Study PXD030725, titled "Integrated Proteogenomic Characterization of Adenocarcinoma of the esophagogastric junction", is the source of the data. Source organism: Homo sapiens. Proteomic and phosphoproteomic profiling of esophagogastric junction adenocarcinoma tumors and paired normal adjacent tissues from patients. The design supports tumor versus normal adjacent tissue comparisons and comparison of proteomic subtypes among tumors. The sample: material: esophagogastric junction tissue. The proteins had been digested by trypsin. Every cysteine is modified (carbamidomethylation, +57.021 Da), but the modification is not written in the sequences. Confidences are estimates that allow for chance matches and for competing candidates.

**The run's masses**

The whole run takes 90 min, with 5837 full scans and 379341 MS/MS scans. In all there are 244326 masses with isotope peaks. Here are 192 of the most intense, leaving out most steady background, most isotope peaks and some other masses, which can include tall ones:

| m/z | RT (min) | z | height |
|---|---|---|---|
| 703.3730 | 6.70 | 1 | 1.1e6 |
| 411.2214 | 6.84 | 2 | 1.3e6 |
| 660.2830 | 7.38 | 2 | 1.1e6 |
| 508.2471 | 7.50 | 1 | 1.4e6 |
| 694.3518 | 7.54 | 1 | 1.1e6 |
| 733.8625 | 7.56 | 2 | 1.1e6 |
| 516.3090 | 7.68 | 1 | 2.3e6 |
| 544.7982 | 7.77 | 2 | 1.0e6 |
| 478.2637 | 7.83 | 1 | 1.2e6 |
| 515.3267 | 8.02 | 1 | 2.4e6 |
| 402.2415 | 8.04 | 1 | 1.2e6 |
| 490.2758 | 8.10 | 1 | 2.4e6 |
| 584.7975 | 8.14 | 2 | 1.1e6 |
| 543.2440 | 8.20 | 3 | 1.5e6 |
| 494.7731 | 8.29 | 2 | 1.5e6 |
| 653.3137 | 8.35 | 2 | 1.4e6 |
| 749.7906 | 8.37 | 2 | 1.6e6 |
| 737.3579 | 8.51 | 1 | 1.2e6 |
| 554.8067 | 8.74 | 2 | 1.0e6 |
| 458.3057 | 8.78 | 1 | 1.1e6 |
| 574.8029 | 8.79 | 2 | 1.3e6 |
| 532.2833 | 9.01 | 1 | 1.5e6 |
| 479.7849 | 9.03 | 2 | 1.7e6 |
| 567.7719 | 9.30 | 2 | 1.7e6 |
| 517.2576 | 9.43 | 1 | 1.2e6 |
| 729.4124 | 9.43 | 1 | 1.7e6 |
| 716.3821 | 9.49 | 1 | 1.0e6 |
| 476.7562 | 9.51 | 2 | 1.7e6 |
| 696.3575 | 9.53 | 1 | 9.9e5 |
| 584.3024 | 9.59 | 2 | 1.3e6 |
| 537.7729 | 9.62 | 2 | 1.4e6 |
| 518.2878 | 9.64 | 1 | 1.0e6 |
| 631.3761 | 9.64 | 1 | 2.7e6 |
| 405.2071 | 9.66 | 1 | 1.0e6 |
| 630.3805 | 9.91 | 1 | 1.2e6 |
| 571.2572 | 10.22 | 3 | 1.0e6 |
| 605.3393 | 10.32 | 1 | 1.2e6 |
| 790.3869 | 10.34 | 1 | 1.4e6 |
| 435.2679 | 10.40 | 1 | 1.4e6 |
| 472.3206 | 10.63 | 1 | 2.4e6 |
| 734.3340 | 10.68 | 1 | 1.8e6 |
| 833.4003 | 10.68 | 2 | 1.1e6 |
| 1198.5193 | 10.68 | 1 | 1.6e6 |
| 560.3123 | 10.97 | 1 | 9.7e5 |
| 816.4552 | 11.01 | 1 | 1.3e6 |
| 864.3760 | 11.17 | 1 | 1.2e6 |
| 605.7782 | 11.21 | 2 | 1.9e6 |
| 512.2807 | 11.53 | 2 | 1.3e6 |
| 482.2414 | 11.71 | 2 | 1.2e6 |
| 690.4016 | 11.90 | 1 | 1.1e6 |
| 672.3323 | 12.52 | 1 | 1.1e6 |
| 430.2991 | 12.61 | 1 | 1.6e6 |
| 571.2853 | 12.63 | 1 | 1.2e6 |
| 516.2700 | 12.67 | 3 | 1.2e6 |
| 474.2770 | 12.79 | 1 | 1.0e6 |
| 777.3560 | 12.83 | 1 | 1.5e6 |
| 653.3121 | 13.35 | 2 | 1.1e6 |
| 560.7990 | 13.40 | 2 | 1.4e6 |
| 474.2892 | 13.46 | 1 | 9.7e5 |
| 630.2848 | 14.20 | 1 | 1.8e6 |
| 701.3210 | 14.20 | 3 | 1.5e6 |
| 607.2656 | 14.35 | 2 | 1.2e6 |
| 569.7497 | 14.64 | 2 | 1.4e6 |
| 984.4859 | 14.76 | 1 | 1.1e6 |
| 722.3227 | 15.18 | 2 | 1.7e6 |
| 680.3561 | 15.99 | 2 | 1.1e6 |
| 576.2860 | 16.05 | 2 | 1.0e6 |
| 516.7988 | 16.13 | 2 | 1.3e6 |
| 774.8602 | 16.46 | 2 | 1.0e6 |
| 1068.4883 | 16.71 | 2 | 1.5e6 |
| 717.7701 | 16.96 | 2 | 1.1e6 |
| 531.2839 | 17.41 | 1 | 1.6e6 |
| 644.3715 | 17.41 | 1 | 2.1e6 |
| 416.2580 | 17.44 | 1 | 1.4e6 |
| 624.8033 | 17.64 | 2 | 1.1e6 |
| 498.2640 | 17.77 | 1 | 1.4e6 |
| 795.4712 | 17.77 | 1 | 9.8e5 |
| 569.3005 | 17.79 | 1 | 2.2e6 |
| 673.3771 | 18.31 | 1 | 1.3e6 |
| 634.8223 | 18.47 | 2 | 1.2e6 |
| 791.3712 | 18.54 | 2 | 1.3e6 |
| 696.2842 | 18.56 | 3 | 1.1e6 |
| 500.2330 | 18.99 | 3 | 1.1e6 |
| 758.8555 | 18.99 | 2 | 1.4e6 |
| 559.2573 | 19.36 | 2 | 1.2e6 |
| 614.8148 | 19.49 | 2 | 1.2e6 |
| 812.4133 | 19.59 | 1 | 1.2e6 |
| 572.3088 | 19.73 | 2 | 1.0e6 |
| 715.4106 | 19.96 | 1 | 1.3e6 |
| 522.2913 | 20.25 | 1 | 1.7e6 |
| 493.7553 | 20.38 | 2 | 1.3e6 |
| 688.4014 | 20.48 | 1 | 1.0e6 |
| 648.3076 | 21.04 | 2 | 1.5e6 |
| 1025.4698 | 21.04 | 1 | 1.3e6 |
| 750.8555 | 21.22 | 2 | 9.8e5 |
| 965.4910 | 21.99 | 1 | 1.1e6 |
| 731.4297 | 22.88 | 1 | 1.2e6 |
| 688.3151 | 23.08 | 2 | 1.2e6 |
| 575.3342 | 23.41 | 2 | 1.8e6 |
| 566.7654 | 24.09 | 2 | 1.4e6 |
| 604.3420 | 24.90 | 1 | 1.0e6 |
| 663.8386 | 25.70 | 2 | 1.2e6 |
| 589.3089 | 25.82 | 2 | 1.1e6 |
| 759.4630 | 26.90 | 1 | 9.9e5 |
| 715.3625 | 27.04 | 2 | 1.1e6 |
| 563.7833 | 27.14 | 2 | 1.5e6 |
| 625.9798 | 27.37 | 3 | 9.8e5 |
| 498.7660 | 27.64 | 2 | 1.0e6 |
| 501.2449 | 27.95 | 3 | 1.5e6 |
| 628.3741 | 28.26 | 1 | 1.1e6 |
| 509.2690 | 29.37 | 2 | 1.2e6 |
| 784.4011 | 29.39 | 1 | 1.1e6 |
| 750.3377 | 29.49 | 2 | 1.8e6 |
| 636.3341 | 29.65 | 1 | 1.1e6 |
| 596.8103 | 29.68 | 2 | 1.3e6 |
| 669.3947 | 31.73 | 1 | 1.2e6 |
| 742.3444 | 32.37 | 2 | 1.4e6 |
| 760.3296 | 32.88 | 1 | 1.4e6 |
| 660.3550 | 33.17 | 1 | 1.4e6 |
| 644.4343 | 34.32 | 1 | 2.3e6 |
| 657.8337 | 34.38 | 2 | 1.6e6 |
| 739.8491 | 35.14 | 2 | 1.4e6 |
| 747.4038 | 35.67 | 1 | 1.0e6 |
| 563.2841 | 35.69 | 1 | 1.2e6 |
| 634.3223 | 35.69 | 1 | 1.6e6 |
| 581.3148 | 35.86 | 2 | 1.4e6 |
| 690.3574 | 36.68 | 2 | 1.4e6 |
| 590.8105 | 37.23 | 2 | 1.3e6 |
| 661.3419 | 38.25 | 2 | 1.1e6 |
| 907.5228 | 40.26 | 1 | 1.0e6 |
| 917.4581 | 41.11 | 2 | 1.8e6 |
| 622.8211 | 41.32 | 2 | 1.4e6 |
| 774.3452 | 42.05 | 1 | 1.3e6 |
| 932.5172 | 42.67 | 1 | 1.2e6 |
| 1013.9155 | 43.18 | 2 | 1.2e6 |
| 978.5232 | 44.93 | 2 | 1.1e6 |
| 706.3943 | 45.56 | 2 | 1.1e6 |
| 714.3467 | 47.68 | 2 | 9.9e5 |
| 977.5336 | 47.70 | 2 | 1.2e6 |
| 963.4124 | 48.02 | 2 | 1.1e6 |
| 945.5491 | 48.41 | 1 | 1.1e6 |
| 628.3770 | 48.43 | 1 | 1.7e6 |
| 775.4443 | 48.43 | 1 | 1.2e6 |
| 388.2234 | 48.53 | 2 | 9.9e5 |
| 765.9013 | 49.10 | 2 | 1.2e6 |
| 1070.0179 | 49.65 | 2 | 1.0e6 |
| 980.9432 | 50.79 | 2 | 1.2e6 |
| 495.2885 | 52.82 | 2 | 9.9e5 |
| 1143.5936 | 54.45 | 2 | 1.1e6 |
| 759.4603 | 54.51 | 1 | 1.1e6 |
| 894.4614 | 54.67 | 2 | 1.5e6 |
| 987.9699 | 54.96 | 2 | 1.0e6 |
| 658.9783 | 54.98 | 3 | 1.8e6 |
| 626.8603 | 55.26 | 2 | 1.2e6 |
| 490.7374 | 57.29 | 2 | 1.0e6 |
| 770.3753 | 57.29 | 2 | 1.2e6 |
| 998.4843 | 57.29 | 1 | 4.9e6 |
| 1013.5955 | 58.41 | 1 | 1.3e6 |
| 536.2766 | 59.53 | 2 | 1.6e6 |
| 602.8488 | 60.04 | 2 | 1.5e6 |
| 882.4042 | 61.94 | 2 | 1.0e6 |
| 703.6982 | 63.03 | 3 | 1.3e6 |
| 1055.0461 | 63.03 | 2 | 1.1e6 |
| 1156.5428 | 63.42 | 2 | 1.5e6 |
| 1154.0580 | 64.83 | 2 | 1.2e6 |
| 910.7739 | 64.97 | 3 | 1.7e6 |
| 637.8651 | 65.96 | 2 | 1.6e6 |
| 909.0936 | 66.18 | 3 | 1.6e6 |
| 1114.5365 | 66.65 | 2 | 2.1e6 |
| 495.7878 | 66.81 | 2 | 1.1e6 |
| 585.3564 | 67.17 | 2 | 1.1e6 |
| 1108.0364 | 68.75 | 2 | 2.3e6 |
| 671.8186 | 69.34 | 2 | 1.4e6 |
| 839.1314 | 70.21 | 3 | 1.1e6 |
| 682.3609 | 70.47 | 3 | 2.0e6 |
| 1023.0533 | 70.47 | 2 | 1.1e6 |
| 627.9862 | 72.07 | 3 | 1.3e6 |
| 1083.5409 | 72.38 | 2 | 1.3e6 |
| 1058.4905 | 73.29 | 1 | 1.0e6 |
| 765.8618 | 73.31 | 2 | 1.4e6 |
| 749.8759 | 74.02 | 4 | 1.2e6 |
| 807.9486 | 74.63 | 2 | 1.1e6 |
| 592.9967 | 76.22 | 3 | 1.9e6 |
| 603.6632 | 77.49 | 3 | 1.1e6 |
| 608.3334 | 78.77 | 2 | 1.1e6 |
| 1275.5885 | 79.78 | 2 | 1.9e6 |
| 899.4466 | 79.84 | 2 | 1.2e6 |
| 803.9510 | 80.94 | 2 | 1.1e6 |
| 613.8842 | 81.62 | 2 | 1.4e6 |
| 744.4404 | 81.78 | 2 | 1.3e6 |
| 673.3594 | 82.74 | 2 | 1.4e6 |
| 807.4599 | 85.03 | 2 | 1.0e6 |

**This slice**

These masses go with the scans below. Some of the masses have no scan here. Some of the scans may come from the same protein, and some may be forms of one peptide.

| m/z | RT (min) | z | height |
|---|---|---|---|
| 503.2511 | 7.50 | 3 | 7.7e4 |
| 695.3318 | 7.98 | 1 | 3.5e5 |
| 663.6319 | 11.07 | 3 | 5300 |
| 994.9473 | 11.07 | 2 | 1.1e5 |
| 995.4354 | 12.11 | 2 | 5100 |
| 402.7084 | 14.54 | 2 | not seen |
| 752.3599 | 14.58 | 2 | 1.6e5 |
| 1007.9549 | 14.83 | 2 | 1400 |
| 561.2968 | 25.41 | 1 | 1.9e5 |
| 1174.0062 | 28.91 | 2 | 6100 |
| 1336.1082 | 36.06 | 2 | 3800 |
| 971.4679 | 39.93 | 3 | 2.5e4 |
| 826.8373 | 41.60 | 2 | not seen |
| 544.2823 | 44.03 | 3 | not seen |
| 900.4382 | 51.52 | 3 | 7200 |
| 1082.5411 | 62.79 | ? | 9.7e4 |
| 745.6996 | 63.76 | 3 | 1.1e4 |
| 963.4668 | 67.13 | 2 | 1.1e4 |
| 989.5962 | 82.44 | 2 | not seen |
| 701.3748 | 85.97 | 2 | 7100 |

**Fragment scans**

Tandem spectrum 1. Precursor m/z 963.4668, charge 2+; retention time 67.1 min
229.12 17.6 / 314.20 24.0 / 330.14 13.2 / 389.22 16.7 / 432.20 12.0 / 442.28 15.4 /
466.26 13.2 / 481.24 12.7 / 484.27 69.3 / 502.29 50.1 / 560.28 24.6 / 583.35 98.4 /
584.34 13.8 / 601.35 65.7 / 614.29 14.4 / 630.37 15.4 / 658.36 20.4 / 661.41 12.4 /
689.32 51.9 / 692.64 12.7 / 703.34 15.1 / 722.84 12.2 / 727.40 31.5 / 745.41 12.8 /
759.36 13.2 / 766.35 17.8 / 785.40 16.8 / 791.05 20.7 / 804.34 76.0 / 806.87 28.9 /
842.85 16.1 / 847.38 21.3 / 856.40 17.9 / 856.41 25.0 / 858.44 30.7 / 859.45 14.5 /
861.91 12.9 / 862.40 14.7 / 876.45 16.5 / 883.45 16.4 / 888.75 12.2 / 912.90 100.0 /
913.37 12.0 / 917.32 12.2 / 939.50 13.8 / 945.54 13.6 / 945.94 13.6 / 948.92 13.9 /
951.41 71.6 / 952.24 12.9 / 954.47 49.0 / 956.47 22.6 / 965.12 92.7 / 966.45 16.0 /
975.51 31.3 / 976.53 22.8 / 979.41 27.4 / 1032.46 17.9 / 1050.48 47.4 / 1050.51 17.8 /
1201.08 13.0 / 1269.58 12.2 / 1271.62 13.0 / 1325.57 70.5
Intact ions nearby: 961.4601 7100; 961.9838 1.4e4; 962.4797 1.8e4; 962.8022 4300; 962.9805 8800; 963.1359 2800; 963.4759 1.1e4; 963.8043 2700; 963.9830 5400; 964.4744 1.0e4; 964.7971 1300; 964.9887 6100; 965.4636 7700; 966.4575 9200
Annotation:
y5	560.28
y6 +E	689.32
y7 +N(+0.98)	804.34
y8 +F	951.41
y9 +V	1050.48
y12 +GSM	1325.57
y15(2+) +STV	806.87
y16(2+) +V	856.40
b3 +TLV	314.20
b5 +ST	502.29
b6 +V	601.35
b7 +G	658.36
b8 +S	745.41
b9 +M	876.45
b10 +V	975.51
y9-18	1032.46
y16-18(2+)	847.38
b5-18	484.27
b6-18	583.35
b8-18	727.40
b9-18	858.44
p-18(2+)	954.47
Likeliest peptide: TLVSTVGSMVFN(+0.98)EGEAQR, 99%
Source protein: Ribosome-binding protein 1 (RRBP1, Q9P2E9)

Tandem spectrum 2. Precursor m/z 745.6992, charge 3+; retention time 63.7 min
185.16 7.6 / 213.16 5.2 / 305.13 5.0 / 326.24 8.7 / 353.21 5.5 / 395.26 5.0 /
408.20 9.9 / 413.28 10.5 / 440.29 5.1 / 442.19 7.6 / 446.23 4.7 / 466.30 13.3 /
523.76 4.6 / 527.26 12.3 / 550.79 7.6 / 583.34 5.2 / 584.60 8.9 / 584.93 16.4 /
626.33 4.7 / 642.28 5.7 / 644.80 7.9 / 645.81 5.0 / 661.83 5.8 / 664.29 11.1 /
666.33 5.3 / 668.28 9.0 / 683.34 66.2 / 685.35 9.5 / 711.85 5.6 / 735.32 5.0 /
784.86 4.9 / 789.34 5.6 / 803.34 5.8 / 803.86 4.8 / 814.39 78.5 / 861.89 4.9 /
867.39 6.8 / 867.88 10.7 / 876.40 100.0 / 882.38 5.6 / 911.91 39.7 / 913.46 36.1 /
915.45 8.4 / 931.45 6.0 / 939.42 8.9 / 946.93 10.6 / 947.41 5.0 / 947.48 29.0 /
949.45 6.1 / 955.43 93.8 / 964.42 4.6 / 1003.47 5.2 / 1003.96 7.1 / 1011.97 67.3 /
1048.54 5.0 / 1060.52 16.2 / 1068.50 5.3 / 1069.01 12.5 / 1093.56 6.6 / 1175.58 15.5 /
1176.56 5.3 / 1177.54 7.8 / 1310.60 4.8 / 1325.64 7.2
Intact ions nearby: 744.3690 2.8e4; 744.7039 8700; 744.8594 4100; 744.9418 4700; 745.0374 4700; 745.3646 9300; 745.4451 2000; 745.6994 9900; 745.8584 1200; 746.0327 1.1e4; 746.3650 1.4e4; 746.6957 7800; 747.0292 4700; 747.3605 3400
Annotation: no ion series assigned
Likeliest peptide: unidentified

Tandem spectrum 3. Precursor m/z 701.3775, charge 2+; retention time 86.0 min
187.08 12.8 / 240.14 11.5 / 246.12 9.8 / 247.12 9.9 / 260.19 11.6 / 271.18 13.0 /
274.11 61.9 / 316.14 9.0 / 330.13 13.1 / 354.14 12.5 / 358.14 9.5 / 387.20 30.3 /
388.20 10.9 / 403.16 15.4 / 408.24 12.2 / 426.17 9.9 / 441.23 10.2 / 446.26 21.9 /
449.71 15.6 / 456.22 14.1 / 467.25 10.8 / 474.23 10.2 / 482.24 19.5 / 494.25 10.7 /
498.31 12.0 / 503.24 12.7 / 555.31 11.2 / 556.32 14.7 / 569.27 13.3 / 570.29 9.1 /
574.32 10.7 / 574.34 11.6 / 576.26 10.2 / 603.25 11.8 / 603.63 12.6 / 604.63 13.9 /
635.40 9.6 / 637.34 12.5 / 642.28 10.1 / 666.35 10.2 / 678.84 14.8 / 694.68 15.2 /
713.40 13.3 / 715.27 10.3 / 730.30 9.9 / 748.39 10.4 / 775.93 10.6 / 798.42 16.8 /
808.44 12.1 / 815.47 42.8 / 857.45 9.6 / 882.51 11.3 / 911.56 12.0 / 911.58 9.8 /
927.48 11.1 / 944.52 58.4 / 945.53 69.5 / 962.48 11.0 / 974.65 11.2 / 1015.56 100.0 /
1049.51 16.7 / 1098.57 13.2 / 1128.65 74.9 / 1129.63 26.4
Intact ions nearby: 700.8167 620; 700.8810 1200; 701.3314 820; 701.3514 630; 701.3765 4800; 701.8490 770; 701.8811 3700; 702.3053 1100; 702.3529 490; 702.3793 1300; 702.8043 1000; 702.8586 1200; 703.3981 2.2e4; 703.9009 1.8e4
Annotation:
y2 +LK	260.19
y4 +QW	574.34
y6 +LQ	815.47
y6(2+)	408.24
y7 +E	944.52
y8 +A	1015.56
y9 +L	1128.65
b2 +SW	274.11
b3 +L	387.20
y4-18	556.32
y7-17	927.48
b5-18	569.27
a2	246.12
Likeliest peptide: SWLAELQQWLK, 99%
Source protein: Monocyte differentiation antigen CD14 (CD14, P08571)

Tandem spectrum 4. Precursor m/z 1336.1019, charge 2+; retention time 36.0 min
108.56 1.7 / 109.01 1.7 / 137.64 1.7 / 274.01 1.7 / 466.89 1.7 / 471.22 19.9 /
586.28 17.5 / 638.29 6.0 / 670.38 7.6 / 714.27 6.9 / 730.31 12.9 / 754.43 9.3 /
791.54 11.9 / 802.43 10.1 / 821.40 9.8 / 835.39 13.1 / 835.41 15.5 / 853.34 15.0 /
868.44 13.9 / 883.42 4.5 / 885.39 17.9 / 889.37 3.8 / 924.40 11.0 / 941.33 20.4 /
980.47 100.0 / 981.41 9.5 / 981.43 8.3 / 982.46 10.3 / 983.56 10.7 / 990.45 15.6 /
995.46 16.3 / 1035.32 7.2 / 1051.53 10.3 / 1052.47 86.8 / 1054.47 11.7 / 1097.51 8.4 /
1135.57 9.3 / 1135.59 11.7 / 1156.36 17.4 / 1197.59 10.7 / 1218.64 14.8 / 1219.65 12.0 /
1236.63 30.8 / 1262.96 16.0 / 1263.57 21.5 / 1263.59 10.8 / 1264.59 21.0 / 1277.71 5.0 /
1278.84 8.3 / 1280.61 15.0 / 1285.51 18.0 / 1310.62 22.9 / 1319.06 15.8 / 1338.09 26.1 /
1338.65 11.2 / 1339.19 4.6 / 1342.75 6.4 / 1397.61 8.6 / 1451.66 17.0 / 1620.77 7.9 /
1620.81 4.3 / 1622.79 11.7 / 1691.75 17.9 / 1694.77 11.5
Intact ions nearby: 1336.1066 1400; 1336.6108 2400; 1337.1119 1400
Annotation:
y5	586.28
y8 +PAE	883.42
y9 +P	980.47
y10 +A	1051.53
y14	1451.66
b9	924.40
b10 +G	981.43
b11 +A	1052.47
b18	1691.75
Likeliest peptide: SHVEDGDIAGAPASSPEAPPAEQDPVQ, 90%
Source protein: Ribosome-binding protein 1 (RRBP1, Q9P2E9)

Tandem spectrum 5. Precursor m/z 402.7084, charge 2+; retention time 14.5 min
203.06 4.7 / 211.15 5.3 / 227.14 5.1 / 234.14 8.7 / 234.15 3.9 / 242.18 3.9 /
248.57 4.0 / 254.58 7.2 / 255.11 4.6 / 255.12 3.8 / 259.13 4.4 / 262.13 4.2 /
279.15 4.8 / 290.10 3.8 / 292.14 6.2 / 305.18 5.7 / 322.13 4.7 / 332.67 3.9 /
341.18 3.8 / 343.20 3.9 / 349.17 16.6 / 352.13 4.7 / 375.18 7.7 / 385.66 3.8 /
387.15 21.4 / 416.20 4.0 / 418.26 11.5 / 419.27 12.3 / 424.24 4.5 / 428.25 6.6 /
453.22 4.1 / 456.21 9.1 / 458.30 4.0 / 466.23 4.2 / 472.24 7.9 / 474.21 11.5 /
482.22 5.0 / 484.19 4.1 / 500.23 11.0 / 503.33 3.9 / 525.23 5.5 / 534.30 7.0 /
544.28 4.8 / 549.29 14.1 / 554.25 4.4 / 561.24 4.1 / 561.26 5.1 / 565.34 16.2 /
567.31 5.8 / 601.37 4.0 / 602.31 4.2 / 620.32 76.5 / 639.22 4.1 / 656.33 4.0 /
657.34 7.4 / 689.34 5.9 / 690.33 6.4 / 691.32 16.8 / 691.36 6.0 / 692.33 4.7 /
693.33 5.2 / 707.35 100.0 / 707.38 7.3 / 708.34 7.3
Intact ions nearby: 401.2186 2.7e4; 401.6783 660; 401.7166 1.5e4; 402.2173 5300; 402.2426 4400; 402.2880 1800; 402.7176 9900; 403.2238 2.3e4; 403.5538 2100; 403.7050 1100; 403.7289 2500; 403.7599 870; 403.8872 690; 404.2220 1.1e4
Annotation:
y2 +SK	234.14
y3 +A	305.18
y4 +L	418.26
y6 +SD	620.32
y7 +S	707.35
b4	387.15
b5 +L	500.23
y6-18	602.31
y7-18	689.34
y7-17	690.33
b5-18	482.22
a5	472.24
int(SD)	203.06
int(SSD)	290.10
Likeliest peptide: PSSDLASK, 98%
Source protein: Ribosome-binding protein 1 (RRBP1, Q9P2E9)

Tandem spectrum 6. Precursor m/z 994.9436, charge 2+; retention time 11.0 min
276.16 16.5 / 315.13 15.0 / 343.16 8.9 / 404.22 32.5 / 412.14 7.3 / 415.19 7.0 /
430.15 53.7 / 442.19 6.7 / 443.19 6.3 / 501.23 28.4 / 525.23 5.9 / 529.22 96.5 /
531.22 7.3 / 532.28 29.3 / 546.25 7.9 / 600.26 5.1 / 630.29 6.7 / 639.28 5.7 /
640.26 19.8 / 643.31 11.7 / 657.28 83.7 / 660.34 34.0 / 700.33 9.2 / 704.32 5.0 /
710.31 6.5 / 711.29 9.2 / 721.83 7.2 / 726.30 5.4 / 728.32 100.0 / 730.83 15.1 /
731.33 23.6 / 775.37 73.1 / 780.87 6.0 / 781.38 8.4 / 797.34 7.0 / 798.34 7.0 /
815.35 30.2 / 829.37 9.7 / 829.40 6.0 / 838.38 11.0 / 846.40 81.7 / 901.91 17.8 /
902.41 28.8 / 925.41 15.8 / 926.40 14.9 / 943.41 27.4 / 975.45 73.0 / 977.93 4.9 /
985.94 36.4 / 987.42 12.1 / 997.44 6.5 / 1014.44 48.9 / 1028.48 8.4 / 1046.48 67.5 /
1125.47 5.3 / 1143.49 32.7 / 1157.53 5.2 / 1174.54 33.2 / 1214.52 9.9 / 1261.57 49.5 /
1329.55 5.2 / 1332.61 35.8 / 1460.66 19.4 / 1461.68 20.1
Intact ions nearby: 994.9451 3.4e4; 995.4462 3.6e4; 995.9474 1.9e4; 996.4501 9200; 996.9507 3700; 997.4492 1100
Annotation:
y2 +TR	276.16
y3 +Q	404.22
y4 +Q	532.28
y5 +Q	660.34
y6 +D	775.37
y7 +A	846.40
y8 +E	975.45
y9 +A	1046.48
y10 +Q	1174.54
y11 +S	1261.57
y12 +A	1332.61
y13 +Q	1460.66
y13(2+)	730.83
y16(2+) +QDV	901.91
b3 +DAQ	315.13
b4 +D	430.15
b5 +V	529.22
b6 +Q	657.28
b7 +A	728.32
b8 +S	815.35
b9 +Q	943.41
b10 +A	1014.44
b11 +E	1143.49
b12 +A	1214.52
b13 +D	1329.55
y5-17	643.31
y7-17	829.37
y9-18	1028.48
y13-18(2+)	721.83
b4-18	412.14
b6-18	639.28
b6-17	640.26
b7-18	710.31
b7-17	711.29
b8-18	797.34
b9-18	925.41
b11-18	1125.47
a5	501.23
a7	700.33
p-18(2+)	985.94
int(QDV)	343.16
int(QASQ)	415.19
y13(2+) 13C	731.33
y16(2+) 13C	902.41
Likeliest peptide: DAQDVQASQAEADQQQTR, 99%
Source protein: Ribosome-binding protein 1 (RRBP1, Q9P2E9)

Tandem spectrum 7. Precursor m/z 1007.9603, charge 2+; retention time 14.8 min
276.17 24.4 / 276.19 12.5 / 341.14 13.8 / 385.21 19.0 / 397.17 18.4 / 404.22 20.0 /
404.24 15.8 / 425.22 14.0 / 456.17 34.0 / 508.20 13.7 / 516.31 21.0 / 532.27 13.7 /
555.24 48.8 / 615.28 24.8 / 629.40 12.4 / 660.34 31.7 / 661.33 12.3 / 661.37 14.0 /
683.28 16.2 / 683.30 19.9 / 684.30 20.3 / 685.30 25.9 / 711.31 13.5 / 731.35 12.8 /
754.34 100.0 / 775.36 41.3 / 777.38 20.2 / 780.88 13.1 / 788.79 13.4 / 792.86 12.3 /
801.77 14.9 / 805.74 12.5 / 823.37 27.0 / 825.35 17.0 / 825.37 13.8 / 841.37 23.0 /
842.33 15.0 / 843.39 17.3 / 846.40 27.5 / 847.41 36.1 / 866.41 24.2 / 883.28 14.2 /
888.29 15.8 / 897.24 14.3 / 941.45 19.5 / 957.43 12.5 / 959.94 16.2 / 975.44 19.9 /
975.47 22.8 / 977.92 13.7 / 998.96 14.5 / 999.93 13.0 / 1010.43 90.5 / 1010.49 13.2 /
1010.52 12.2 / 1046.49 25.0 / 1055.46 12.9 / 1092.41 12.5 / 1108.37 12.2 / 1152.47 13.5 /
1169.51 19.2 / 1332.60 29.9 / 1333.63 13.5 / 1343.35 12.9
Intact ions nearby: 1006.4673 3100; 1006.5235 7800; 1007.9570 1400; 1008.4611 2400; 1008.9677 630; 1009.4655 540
Relative to scan 6, this peptide measures about 26.03 Da heavier. The peaks in common include scan 6's y2, y3, y5, y6, y7, y8, y9 and y12. Shifted by that mass: scan 6's b6 to 683.30, b7 to 754.34, b8 to 841.37, b11 to 1169.51.
Annotation:
y2 +TR	276.17
y3 +Q	404.22
y5 +QQ	660.34
y6 +D	775.36
y7 +A	846.40
y8 +E	975.44
y9 +A	1046.49
y12 +ASQ	1332.60
b4	456.17
b5 +V	555.24
b6 +Q	683.30
b7 +A	754.34
b8 +S	841.37
b11 +QAE	1169.51
y8-18	957.43
b8-18	823.37
b11-17	1152.47
p-18(2+)	998.96
Likeliest peptide: (+26.02)-DAQDVQASQAEADQQQTR, 90%
Source protein: Ribosome-binding protein 1 (RRBP1, Q9P2E9)

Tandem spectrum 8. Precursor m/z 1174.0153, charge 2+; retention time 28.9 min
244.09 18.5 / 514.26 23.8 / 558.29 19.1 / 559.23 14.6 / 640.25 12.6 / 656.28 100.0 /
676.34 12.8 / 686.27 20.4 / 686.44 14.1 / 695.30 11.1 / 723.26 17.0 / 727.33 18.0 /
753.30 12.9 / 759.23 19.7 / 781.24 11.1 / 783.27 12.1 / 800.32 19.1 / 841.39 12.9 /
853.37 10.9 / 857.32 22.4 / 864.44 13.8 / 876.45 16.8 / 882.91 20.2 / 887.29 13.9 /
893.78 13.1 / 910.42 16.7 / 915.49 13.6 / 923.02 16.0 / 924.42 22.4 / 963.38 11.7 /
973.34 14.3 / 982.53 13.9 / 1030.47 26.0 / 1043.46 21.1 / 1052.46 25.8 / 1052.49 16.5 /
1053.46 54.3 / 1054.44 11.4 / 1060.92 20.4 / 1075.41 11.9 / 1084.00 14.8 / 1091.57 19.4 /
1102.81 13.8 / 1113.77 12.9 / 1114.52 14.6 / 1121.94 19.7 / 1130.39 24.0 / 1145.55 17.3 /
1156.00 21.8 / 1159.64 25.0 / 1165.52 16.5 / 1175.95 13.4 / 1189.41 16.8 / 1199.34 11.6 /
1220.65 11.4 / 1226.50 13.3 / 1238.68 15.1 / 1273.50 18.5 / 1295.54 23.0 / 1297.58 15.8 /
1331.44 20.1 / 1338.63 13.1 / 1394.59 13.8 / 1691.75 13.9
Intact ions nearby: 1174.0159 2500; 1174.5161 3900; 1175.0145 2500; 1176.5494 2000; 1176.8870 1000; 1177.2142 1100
Compared with scan 4, this peptide measures about 324.17 Da lighter. Recurring here: that scan's b9, b11 and b18.
Annotation:
y5	559.23
y6 +P	656.28
y7 +A	727.33
b8	853.37
b9 +A	924.42
b11 +GA	1052.46
b18	1691.75
b22(2+)	1043.46
y2-18	244.09
p-17(2+)	1165.52
Likeliest peptide: SHVEDGDIAGAPASSPEAPPAEQD, 90%
Source protein: Ribosome-binding protein 1 (RRBP1, Q9P2E9)

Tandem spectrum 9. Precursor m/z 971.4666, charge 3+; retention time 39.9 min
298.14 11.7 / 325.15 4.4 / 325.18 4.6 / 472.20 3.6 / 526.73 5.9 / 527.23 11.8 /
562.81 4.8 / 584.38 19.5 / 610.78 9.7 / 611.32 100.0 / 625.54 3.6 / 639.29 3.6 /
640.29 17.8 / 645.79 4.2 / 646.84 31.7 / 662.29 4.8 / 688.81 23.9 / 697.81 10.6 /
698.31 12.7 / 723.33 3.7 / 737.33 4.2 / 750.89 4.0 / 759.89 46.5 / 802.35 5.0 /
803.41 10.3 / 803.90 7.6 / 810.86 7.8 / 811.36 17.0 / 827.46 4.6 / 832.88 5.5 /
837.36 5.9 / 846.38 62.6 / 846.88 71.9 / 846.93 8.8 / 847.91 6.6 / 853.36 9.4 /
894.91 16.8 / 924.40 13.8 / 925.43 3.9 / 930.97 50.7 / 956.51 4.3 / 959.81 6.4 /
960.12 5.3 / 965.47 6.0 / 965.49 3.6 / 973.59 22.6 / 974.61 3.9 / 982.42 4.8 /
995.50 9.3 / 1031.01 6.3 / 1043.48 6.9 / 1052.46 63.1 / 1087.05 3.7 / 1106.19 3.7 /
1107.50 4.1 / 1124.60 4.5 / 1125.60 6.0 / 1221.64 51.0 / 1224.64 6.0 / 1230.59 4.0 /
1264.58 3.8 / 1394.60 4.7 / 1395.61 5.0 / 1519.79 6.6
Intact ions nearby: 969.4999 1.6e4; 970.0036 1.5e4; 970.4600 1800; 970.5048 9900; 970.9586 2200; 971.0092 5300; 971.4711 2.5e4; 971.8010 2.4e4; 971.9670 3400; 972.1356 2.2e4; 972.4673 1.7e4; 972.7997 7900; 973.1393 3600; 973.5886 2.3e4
Relative to scan 4, this peptide measures about 241.19 Da heavier. Recurring here: scan 4's b9 and b11. Moved by the same mass: scan 4's y5 to 827.46 (y7 here), y8 to 1124.60 (y10 here), y9 to 1221.64 (y11 here).
Annotation:
y5	584.38
y7 +QD	827.46
y8 +E	956.51
y10 +PA	1124.60
y10(2+)	562.81
y11 +P	1221.64
y11(2+)	611.32
y12(2+) +A	646.84
y14(2+) +PE	759.89
y15(2+) +S	803.41
y16(2+) +S	846.93
y18(2+) +PA	930.97
y22(2+)	1087.05
y25(2+) +DGD	1230.59
b8	853.36
b9 +A	924.40
b11 +GA	1052.46
b11(2+)	526.73
b13(2+) +PA	610.78
b15 +SS	1394.60
b15(2+)	697.81
b17(2+) +PE	810.86
b18(2+) +A	846.38
b19(2+) +P	894.91
b22(2+) +PAE	1043.48
b23(2+) +Q	1107.50
y14-18(2+)	750.89
b15-18(2+)	688.81
b16-18(2+)	737.33
b18-18(2+)	837.36
p-18(3+)	965.47
int(PVQ)	325.18
b15(2+) 13C	698.31
b18(2+) 13C	846.88
y10 13C	1125.60
b15 13C	1395.61
Likeliest peptide: SHVEDGDIAGAPASSPEAPPAEQDPVQLK, 99%
Source protein: Ribosome-binding protein 1 (RRBP1, Q9P2E9)

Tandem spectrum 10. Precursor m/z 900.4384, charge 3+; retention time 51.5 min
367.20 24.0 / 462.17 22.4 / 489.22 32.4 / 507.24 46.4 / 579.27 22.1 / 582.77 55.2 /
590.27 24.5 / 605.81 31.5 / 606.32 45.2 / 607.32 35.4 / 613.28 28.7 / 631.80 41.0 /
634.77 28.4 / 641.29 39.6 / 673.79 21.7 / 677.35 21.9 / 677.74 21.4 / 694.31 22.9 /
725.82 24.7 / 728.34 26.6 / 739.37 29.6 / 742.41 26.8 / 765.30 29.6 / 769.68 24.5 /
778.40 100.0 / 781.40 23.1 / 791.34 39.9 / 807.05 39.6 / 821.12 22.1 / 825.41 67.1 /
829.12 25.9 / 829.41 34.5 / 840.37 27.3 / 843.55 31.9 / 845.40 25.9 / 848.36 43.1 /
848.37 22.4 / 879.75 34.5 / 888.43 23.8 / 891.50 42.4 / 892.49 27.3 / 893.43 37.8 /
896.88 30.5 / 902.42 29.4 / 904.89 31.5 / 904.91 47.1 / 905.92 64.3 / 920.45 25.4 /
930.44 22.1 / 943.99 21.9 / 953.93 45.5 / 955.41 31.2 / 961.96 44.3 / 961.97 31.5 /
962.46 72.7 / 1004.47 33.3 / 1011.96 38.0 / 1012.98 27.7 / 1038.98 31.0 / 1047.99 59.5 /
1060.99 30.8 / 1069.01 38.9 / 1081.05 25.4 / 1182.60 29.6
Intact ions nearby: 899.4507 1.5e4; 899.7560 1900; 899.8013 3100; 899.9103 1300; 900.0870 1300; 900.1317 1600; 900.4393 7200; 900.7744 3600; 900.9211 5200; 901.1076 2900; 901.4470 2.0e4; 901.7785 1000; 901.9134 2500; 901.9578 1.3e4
Annotation:
y5	507.24
y6 +V	606.32
y7 +A	677.35
y8 +T	778.40
y9 +L	891.50
y18(2+)	943.99
b10(2+)	582.77
b14(2+)	791.34
b15(2+) +N	848.37
b16(2+) +L	904.91
b18(2+) +LT	1011.96
b19-17(2+)	1038.98
Likeliest peptide: LDLSHCSHLTDQSSNLLTAVGSSTR, 90%
Source protein: Lysine-specific demethylase 2A (KDM2A, Q9Y2K7)

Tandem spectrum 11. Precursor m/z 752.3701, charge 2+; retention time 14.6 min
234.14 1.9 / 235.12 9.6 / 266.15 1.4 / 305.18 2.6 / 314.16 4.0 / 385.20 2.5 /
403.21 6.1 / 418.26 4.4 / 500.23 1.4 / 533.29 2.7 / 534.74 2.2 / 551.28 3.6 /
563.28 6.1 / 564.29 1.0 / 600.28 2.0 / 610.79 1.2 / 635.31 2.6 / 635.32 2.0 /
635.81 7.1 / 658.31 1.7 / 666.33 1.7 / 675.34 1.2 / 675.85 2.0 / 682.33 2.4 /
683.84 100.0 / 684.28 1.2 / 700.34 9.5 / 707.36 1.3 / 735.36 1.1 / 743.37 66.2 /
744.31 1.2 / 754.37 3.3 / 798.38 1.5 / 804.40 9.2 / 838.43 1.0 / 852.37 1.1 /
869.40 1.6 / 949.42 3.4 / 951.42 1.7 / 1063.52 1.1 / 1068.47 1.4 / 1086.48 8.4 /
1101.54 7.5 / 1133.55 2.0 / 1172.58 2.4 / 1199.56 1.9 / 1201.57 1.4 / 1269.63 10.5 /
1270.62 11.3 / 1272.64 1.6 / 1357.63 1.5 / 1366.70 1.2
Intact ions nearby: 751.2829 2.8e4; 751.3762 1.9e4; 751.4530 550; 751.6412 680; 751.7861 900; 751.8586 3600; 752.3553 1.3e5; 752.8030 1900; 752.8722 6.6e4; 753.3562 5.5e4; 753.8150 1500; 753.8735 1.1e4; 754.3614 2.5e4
Against scan 5, the neutral mass is about 699.32 Da heavier. Recurring here: scan 5's y2, y3, y4 and y7. Moved by the same mass: scan 5's b4 to 1086.48 (b11 here), b5 to 1199.56 (b12 here).
Annotation:
y2 +SK	234.14
y3 +A	305.18
y4 +L	418.26
y5 +D	533.29
y7 +SS	707.36
y8 +P	804.40
y11 +PAE	1101.54
y11(2+)	551.28
y12 +A	1172.58
y13 +P	1269.63
y13(2+)	635.32
y14 +P	1366.70
y14(2+)	683.84
b2 +HP	235.12
b4 +PA	403.21
b7 +PAE	700.34
b11	1086.48
b12 +L	1199.56
b12(2+)	600.28
b13 +A	1270.62
b13(2+)	635.81
b14 +S	1357.63
y14-17(2+)	675.34
b3-18	314.16
b4-18	385.20
b7-18	682.33
b11-18	1068.47
b11-18(2+)	534.74
p-18(2+)	743.37
int(PSSDL)	500.23
y14-17(2+) 13C	675.85
Likeliest peptide: HPPAPAEPSSDLASK, 99%
Source protein: Ribosome-binding protein 1 (RRBP1, Q9P2E9)

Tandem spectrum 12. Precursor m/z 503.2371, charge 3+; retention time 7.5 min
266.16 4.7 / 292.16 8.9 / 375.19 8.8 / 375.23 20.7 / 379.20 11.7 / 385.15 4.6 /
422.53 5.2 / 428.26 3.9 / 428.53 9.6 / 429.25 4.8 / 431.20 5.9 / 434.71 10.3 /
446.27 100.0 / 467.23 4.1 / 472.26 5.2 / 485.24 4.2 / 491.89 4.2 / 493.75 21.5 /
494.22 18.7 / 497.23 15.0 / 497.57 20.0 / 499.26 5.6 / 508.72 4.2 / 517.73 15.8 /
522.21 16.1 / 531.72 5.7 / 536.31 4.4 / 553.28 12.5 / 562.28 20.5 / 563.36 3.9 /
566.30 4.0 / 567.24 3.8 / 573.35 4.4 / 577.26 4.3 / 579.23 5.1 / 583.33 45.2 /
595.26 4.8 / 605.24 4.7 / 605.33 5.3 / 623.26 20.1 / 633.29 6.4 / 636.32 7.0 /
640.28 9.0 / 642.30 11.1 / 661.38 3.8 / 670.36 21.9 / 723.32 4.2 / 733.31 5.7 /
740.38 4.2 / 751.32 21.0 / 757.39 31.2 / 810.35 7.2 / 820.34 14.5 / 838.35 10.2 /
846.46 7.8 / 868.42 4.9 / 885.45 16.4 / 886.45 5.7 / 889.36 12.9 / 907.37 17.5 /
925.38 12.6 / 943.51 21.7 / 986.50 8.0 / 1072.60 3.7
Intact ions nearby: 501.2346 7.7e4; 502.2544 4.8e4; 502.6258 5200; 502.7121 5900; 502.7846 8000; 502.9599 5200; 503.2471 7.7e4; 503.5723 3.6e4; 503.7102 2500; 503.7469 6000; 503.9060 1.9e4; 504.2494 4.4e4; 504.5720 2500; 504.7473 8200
Annotation:
y3 +SLR	375.23
y4 +A	446.27
y5 +H	583.33
y5(2+)	292.16
y6 +S	670.36
y7 +S	757.39
y7(2+)	379.20
y8 +Q	885.45
y9 +T	986.50
y9(2+)	493.75
y10(2+) +H	562.28
y10(3+)	375.19
y11(2+) +C	642.30
y11(3+)	428.53
b3 +(-18.01)-ELC	385.15
b4 +H	522.21
b5 +T	623.26
b6 +Q	751.32
b7 +S	838.35
b8 +S	925.38
b9(2+) +H	531.72
b10(2+) +A	567.24
y4-18	428.26
y4-17	429.25
y5-17	566.30
y8-17	868.42
y8-17(2+)	434.71
y9-17(2+)	485.24
y10-18(2+)	553.28
y11-18(2+)	633.29
b5-18	605.24
b6-18	733.31
b7-18	820.34
b8-18	907.37
a4	494.22
a5	595.26
a6	723.32
a7	810.35
p-18(3+)	497.23
p-17(3+)	497.57
Likeliest peptide: (-18.01)-ELCHTQSSHASLR, 75%
Source protein: Ribosome-binding protein 1 (RRBP1, Q9P2E9), if the peptide is right

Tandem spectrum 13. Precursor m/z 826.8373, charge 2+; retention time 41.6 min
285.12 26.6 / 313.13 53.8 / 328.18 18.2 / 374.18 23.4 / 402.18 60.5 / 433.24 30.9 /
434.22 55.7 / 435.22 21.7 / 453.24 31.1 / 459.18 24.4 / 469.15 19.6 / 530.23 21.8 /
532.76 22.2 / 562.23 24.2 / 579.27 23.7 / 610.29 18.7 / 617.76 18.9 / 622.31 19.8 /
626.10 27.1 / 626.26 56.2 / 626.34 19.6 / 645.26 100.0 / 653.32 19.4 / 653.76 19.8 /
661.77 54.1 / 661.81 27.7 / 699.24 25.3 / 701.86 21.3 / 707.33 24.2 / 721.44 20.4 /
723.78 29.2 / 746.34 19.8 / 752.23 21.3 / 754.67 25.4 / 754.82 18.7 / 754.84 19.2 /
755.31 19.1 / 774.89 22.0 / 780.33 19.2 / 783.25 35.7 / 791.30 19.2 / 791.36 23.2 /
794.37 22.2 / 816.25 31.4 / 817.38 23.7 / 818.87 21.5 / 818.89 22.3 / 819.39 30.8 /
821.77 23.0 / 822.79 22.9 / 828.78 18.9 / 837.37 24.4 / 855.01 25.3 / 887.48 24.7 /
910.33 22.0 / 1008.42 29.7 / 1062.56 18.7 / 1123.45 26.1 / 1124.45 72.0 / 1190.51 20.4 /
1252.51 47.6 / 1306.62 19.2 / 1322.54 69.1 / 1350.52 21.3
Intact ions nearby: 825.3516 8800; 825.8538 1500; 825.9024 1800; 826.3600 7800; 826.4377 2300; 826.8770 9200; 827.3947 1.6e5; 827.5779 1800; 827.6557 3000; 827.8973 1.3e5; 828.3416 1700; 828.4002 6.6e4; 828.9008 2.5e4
Annotation:
y3 +MQR	434.22
y5 +SW	707.33
y8 +GDE	1008.42
y9 +D	1123.45
y9(2+)	562.23
y10(2+) +Q	626.26
y11 +A	1322.54
y11(2+)	661.77
y12(2+) +W	754.82
b4	402.18
b5 +Q	530.23
b6 +D	645.26
b12	1350.52
b3-18	313.13
a4	374.18
Likeliest peptide: GSWAQDGDESWMQR, 99%
Source protein: Lysine-specific demethylase 2A (KDM2A, Q9Y2K7)

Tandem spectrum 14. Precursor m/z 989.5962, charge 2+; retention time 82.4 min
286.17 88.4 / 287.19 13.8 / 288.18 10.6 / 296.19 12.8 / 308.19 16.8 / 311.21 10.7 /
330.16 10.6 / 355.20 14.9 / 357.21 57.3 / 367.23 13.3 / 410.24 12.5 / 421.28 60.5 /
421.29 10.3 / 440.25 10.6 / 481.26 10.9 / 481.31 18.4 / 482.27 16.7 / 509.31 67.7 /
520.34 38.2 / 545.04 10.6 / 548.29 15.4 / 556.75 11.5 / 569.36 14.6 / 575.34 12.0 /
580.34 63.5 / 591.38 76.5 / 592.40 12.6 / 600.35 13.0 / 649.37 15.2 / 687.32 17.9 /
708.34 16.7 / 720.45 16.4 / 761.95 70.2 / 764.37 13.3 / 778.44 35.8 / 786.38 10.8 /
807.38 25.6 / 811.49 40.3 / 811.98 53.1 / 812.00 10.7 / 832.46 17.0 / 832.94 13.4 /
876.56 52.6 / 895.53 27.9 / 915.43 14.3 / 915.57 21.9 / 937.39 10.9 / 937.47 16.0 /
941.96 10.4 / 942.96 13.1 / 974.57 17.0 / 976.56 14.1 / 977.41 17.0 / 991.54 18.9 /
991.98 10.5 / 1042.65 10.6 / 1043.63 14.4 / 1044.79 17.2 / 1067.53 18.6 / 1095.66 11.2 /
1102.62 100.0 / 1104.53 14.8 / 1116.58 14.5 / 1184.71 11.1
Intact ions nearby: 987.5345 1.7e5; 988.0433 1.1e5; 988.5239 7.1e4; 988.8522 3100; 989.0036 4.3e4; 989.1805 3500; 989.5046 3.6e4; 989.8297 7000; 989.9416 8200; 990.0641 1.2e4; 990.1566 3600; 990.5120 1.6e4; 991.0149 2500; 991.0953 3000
Annotation:
y3 +PVA	286.17
y4 +A	357.21
y6 +IV	569.36
y9 +PPI	876.56
b5	410.24
b6 +V	509.31
b7 +A	580.34
b9 +PT	778.44
b11 +PV	974.57
b12 +Q	1102.62
a6	481.31
int(VAPV)	367.23
int(PPII)	421.28
int(PPIIV)	520.34
int(PPIIVA)	591.38
Likeliest peptide: APAVAVAPTPVQPPIIVAPVA, 90%
Source protein: Ribosome-binding protein 1 (RRBP1, Q9P2E9)

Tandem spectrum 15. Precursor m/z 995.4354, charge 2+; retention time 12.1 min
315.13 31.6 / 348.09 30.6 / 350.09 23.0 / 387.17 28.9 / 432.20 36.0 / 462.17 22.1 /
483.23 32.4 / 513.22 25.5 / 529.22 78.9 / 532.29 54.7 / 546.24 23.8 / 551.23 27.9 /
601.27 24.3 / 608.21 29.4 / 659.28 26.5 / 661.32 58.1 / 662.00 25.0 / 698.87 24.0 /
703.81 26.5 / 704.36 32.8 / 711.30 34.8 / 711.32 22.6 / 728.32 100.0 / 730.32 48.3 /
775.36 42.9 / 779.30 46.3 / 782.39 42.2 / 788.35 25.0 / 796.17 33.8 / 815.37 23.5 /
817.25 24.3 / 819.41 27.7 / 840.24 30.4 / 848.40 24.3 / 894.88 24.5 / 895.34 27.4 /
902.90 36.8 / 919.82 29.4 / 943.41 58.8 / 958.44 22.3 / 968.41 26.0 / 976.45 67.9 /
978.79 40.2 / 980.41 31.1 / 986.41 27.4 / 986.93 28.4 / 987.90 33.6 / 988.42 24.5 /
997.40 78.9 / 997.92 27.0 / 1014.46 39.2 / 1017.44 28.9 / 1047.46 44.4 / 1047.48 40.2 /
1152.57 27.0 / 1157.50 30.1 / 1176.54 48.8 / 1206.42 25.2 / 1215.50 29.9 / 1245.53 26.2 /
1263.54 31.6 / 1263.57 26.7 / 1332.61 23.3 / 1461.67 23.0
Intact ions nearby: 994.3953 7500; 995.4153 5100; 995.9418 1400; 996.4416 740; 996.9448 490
Compared with scan 6, the neutral mass is about 0.98 Da heavier. The peaks in common include that scan's b3, b5, b7, b9, b10 and y4. Moved by the same mass: that scan's y5 to 661.32, y8 to 976.45, y9 to 1047.48, y13 to 1461.67.
Annotation:
y4	532.29
y5 +Q(+0.98)	661.32
y8 +EAD	976.45
y9 +A	1047.48
y13	1461.67
b3 +DAQ	315.13
b5 +DV	529.22
b7 +QA	728.32
b9 +SQ	943.41
b10 +A	1014.46
y8-18	958.44
y10-18	1157.50
y11-17	1245.53
b7-17	711.30
b10-17	997.40
p-17(2+)	986.93
Likeliest peptide: DAQDVQASQAEADQ(+0.98)QQTR, 60%; DAQDVQASQAEADQQQ(+0.98)TR, 5%; DAQDVQASQAEADQQ(+0.98)QTR, 5%
The fragments leave the site open.
Source protein: Ribosome-binding protein 1 (RRBP1, Q9P2E9), if the peptide is right

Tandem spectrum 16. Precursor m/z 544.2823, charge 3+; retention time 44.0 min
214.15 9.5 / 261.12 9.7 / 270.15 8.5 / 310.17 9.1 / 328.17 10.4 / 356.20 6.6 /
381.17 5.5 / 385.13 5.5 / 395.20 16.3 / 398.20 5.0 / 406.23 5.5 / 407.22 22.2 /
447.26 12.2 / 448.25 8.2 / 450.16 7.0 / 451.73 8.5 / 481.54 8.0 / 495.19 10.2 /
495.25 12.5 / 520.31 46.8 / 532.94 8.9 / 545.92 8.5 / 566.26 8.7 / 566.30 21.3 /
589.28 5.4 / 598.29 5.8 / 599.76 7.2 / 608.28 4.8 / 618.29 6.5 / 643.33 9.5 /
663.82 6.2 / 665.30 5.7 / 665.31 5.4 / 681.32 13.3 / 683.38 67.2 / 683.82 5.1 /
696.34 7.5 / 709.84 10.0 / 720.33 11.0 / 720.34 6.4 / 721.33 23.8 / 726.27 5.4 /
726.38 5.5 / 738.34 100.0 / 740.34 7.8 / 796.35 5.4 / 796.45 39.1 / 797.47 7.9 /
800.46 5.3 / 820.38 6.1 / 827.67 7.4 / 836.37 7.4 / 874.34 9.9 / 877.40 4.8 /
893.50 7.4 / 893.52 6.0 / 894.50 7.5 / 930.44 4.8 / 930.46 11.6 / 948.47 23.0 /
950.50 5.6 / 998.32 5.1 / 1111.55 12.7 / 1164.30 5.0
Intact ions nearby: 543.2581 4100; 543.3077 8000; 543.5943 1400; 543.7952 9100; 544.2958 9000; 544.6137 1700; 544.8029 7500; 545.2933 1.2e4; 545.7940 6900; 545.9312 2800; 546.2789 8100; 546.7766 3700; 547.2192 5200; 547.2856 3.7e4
Annotation:
y2 +YK	310.17
y3 +P	407.22
y4 +L	520.31
y5 +Y	683.38
y6 +L	796.45
y7 +P	893.52
y7(2+)	447.26
b5	495.25
b6 +A	566.30
b7 +D	681.32
b8 +G	738.34
b10 +PL	948.47
b11 +Y	1111.55
b8-18	720.33
b10-18	930.46
int(PY)	261.12
Likeliest peptide: KGPPDADGPLYLPYK, 99%
Source protein: a variant or close relative of Ribosome-binding protein 1 (RRBP1, Q9P2E9)

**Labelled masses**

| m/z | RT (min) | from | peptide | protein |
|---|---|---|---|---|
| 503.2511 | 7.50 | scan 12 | (-18.01)-ELCHTQSSHASLR (uncertain) | RRBP1, if the peptide is right |
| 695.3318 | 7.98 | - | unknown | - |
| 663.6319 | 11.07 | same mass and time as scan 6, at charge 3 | DAQDVQASQAEADQQQTR | RRBP1 |
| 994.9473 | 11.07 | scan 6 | DAQDVQASQAEADQQQTR | RRBP1 |
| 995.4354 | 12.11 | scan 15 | DAQDVQASQAEADQ(+0.98)QQTR (uncertain) | RRBP1, if the peptide is right |
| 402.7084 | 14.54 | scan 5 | PSSDLASK | RRBP1 |
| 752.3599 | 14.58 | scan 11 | HPPAPAEPSSDLASK | RRBP1 |
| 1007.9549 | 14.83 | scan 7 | (+26.02)-DAQDVQASQAEADQQQTR | RRBP1 |
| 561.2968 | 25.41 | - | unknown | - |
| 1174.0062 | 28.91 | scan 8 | SHVEDGDIAGAPASSPEAPPAEQD | RRBP1 |
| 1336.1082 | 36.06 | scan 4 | SHVEDGDIAGAPASSPEAPPAEQDPVQ | RRBP1 |
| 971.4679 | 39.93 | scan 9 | SHVEDGDIAGAPASSPEAPPAEQDPVQLK | RRBP1 |
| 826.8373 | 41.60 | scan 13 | GSWAQDGDESWMQR | KDM2A |
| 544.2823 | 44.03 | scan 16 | KGPPDADGPLYLPYK | a variant or close relative of RRBP1 |
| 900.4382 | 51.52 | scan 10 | LDLSHCSHLTDQSSNLLTAVGSSTR | KDM2A |
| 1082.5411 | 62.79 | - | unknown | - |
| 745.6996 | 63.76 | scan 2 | unknown | - |
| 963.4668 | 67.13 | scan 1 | TLVSTVGSMVFN(+0.98)EGEAQR | RRBP1 |
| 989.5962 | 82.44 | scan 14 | APAVAVAPTPVQPPIIVAPVA | RRBP1 |
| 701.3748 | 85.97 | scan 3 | SWLAELQQWLK | CD14 |

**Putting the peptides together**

- Scans 1, 4, 5, 6, 7, 8, 9, 11, 14 and 16: 9 peptides of Ribosome-binding protein 1 (RRBP1, Q9P2E9) or of its close relatives. Scans 12 and 15 may belong here too.
- Scans 10 and 13: 2 peptides of Lysine-specific demethylase 2A (KDM2A, Q9Y2K7). These scans cover residues 882-895 and 1069-1093 of its 1162 residues.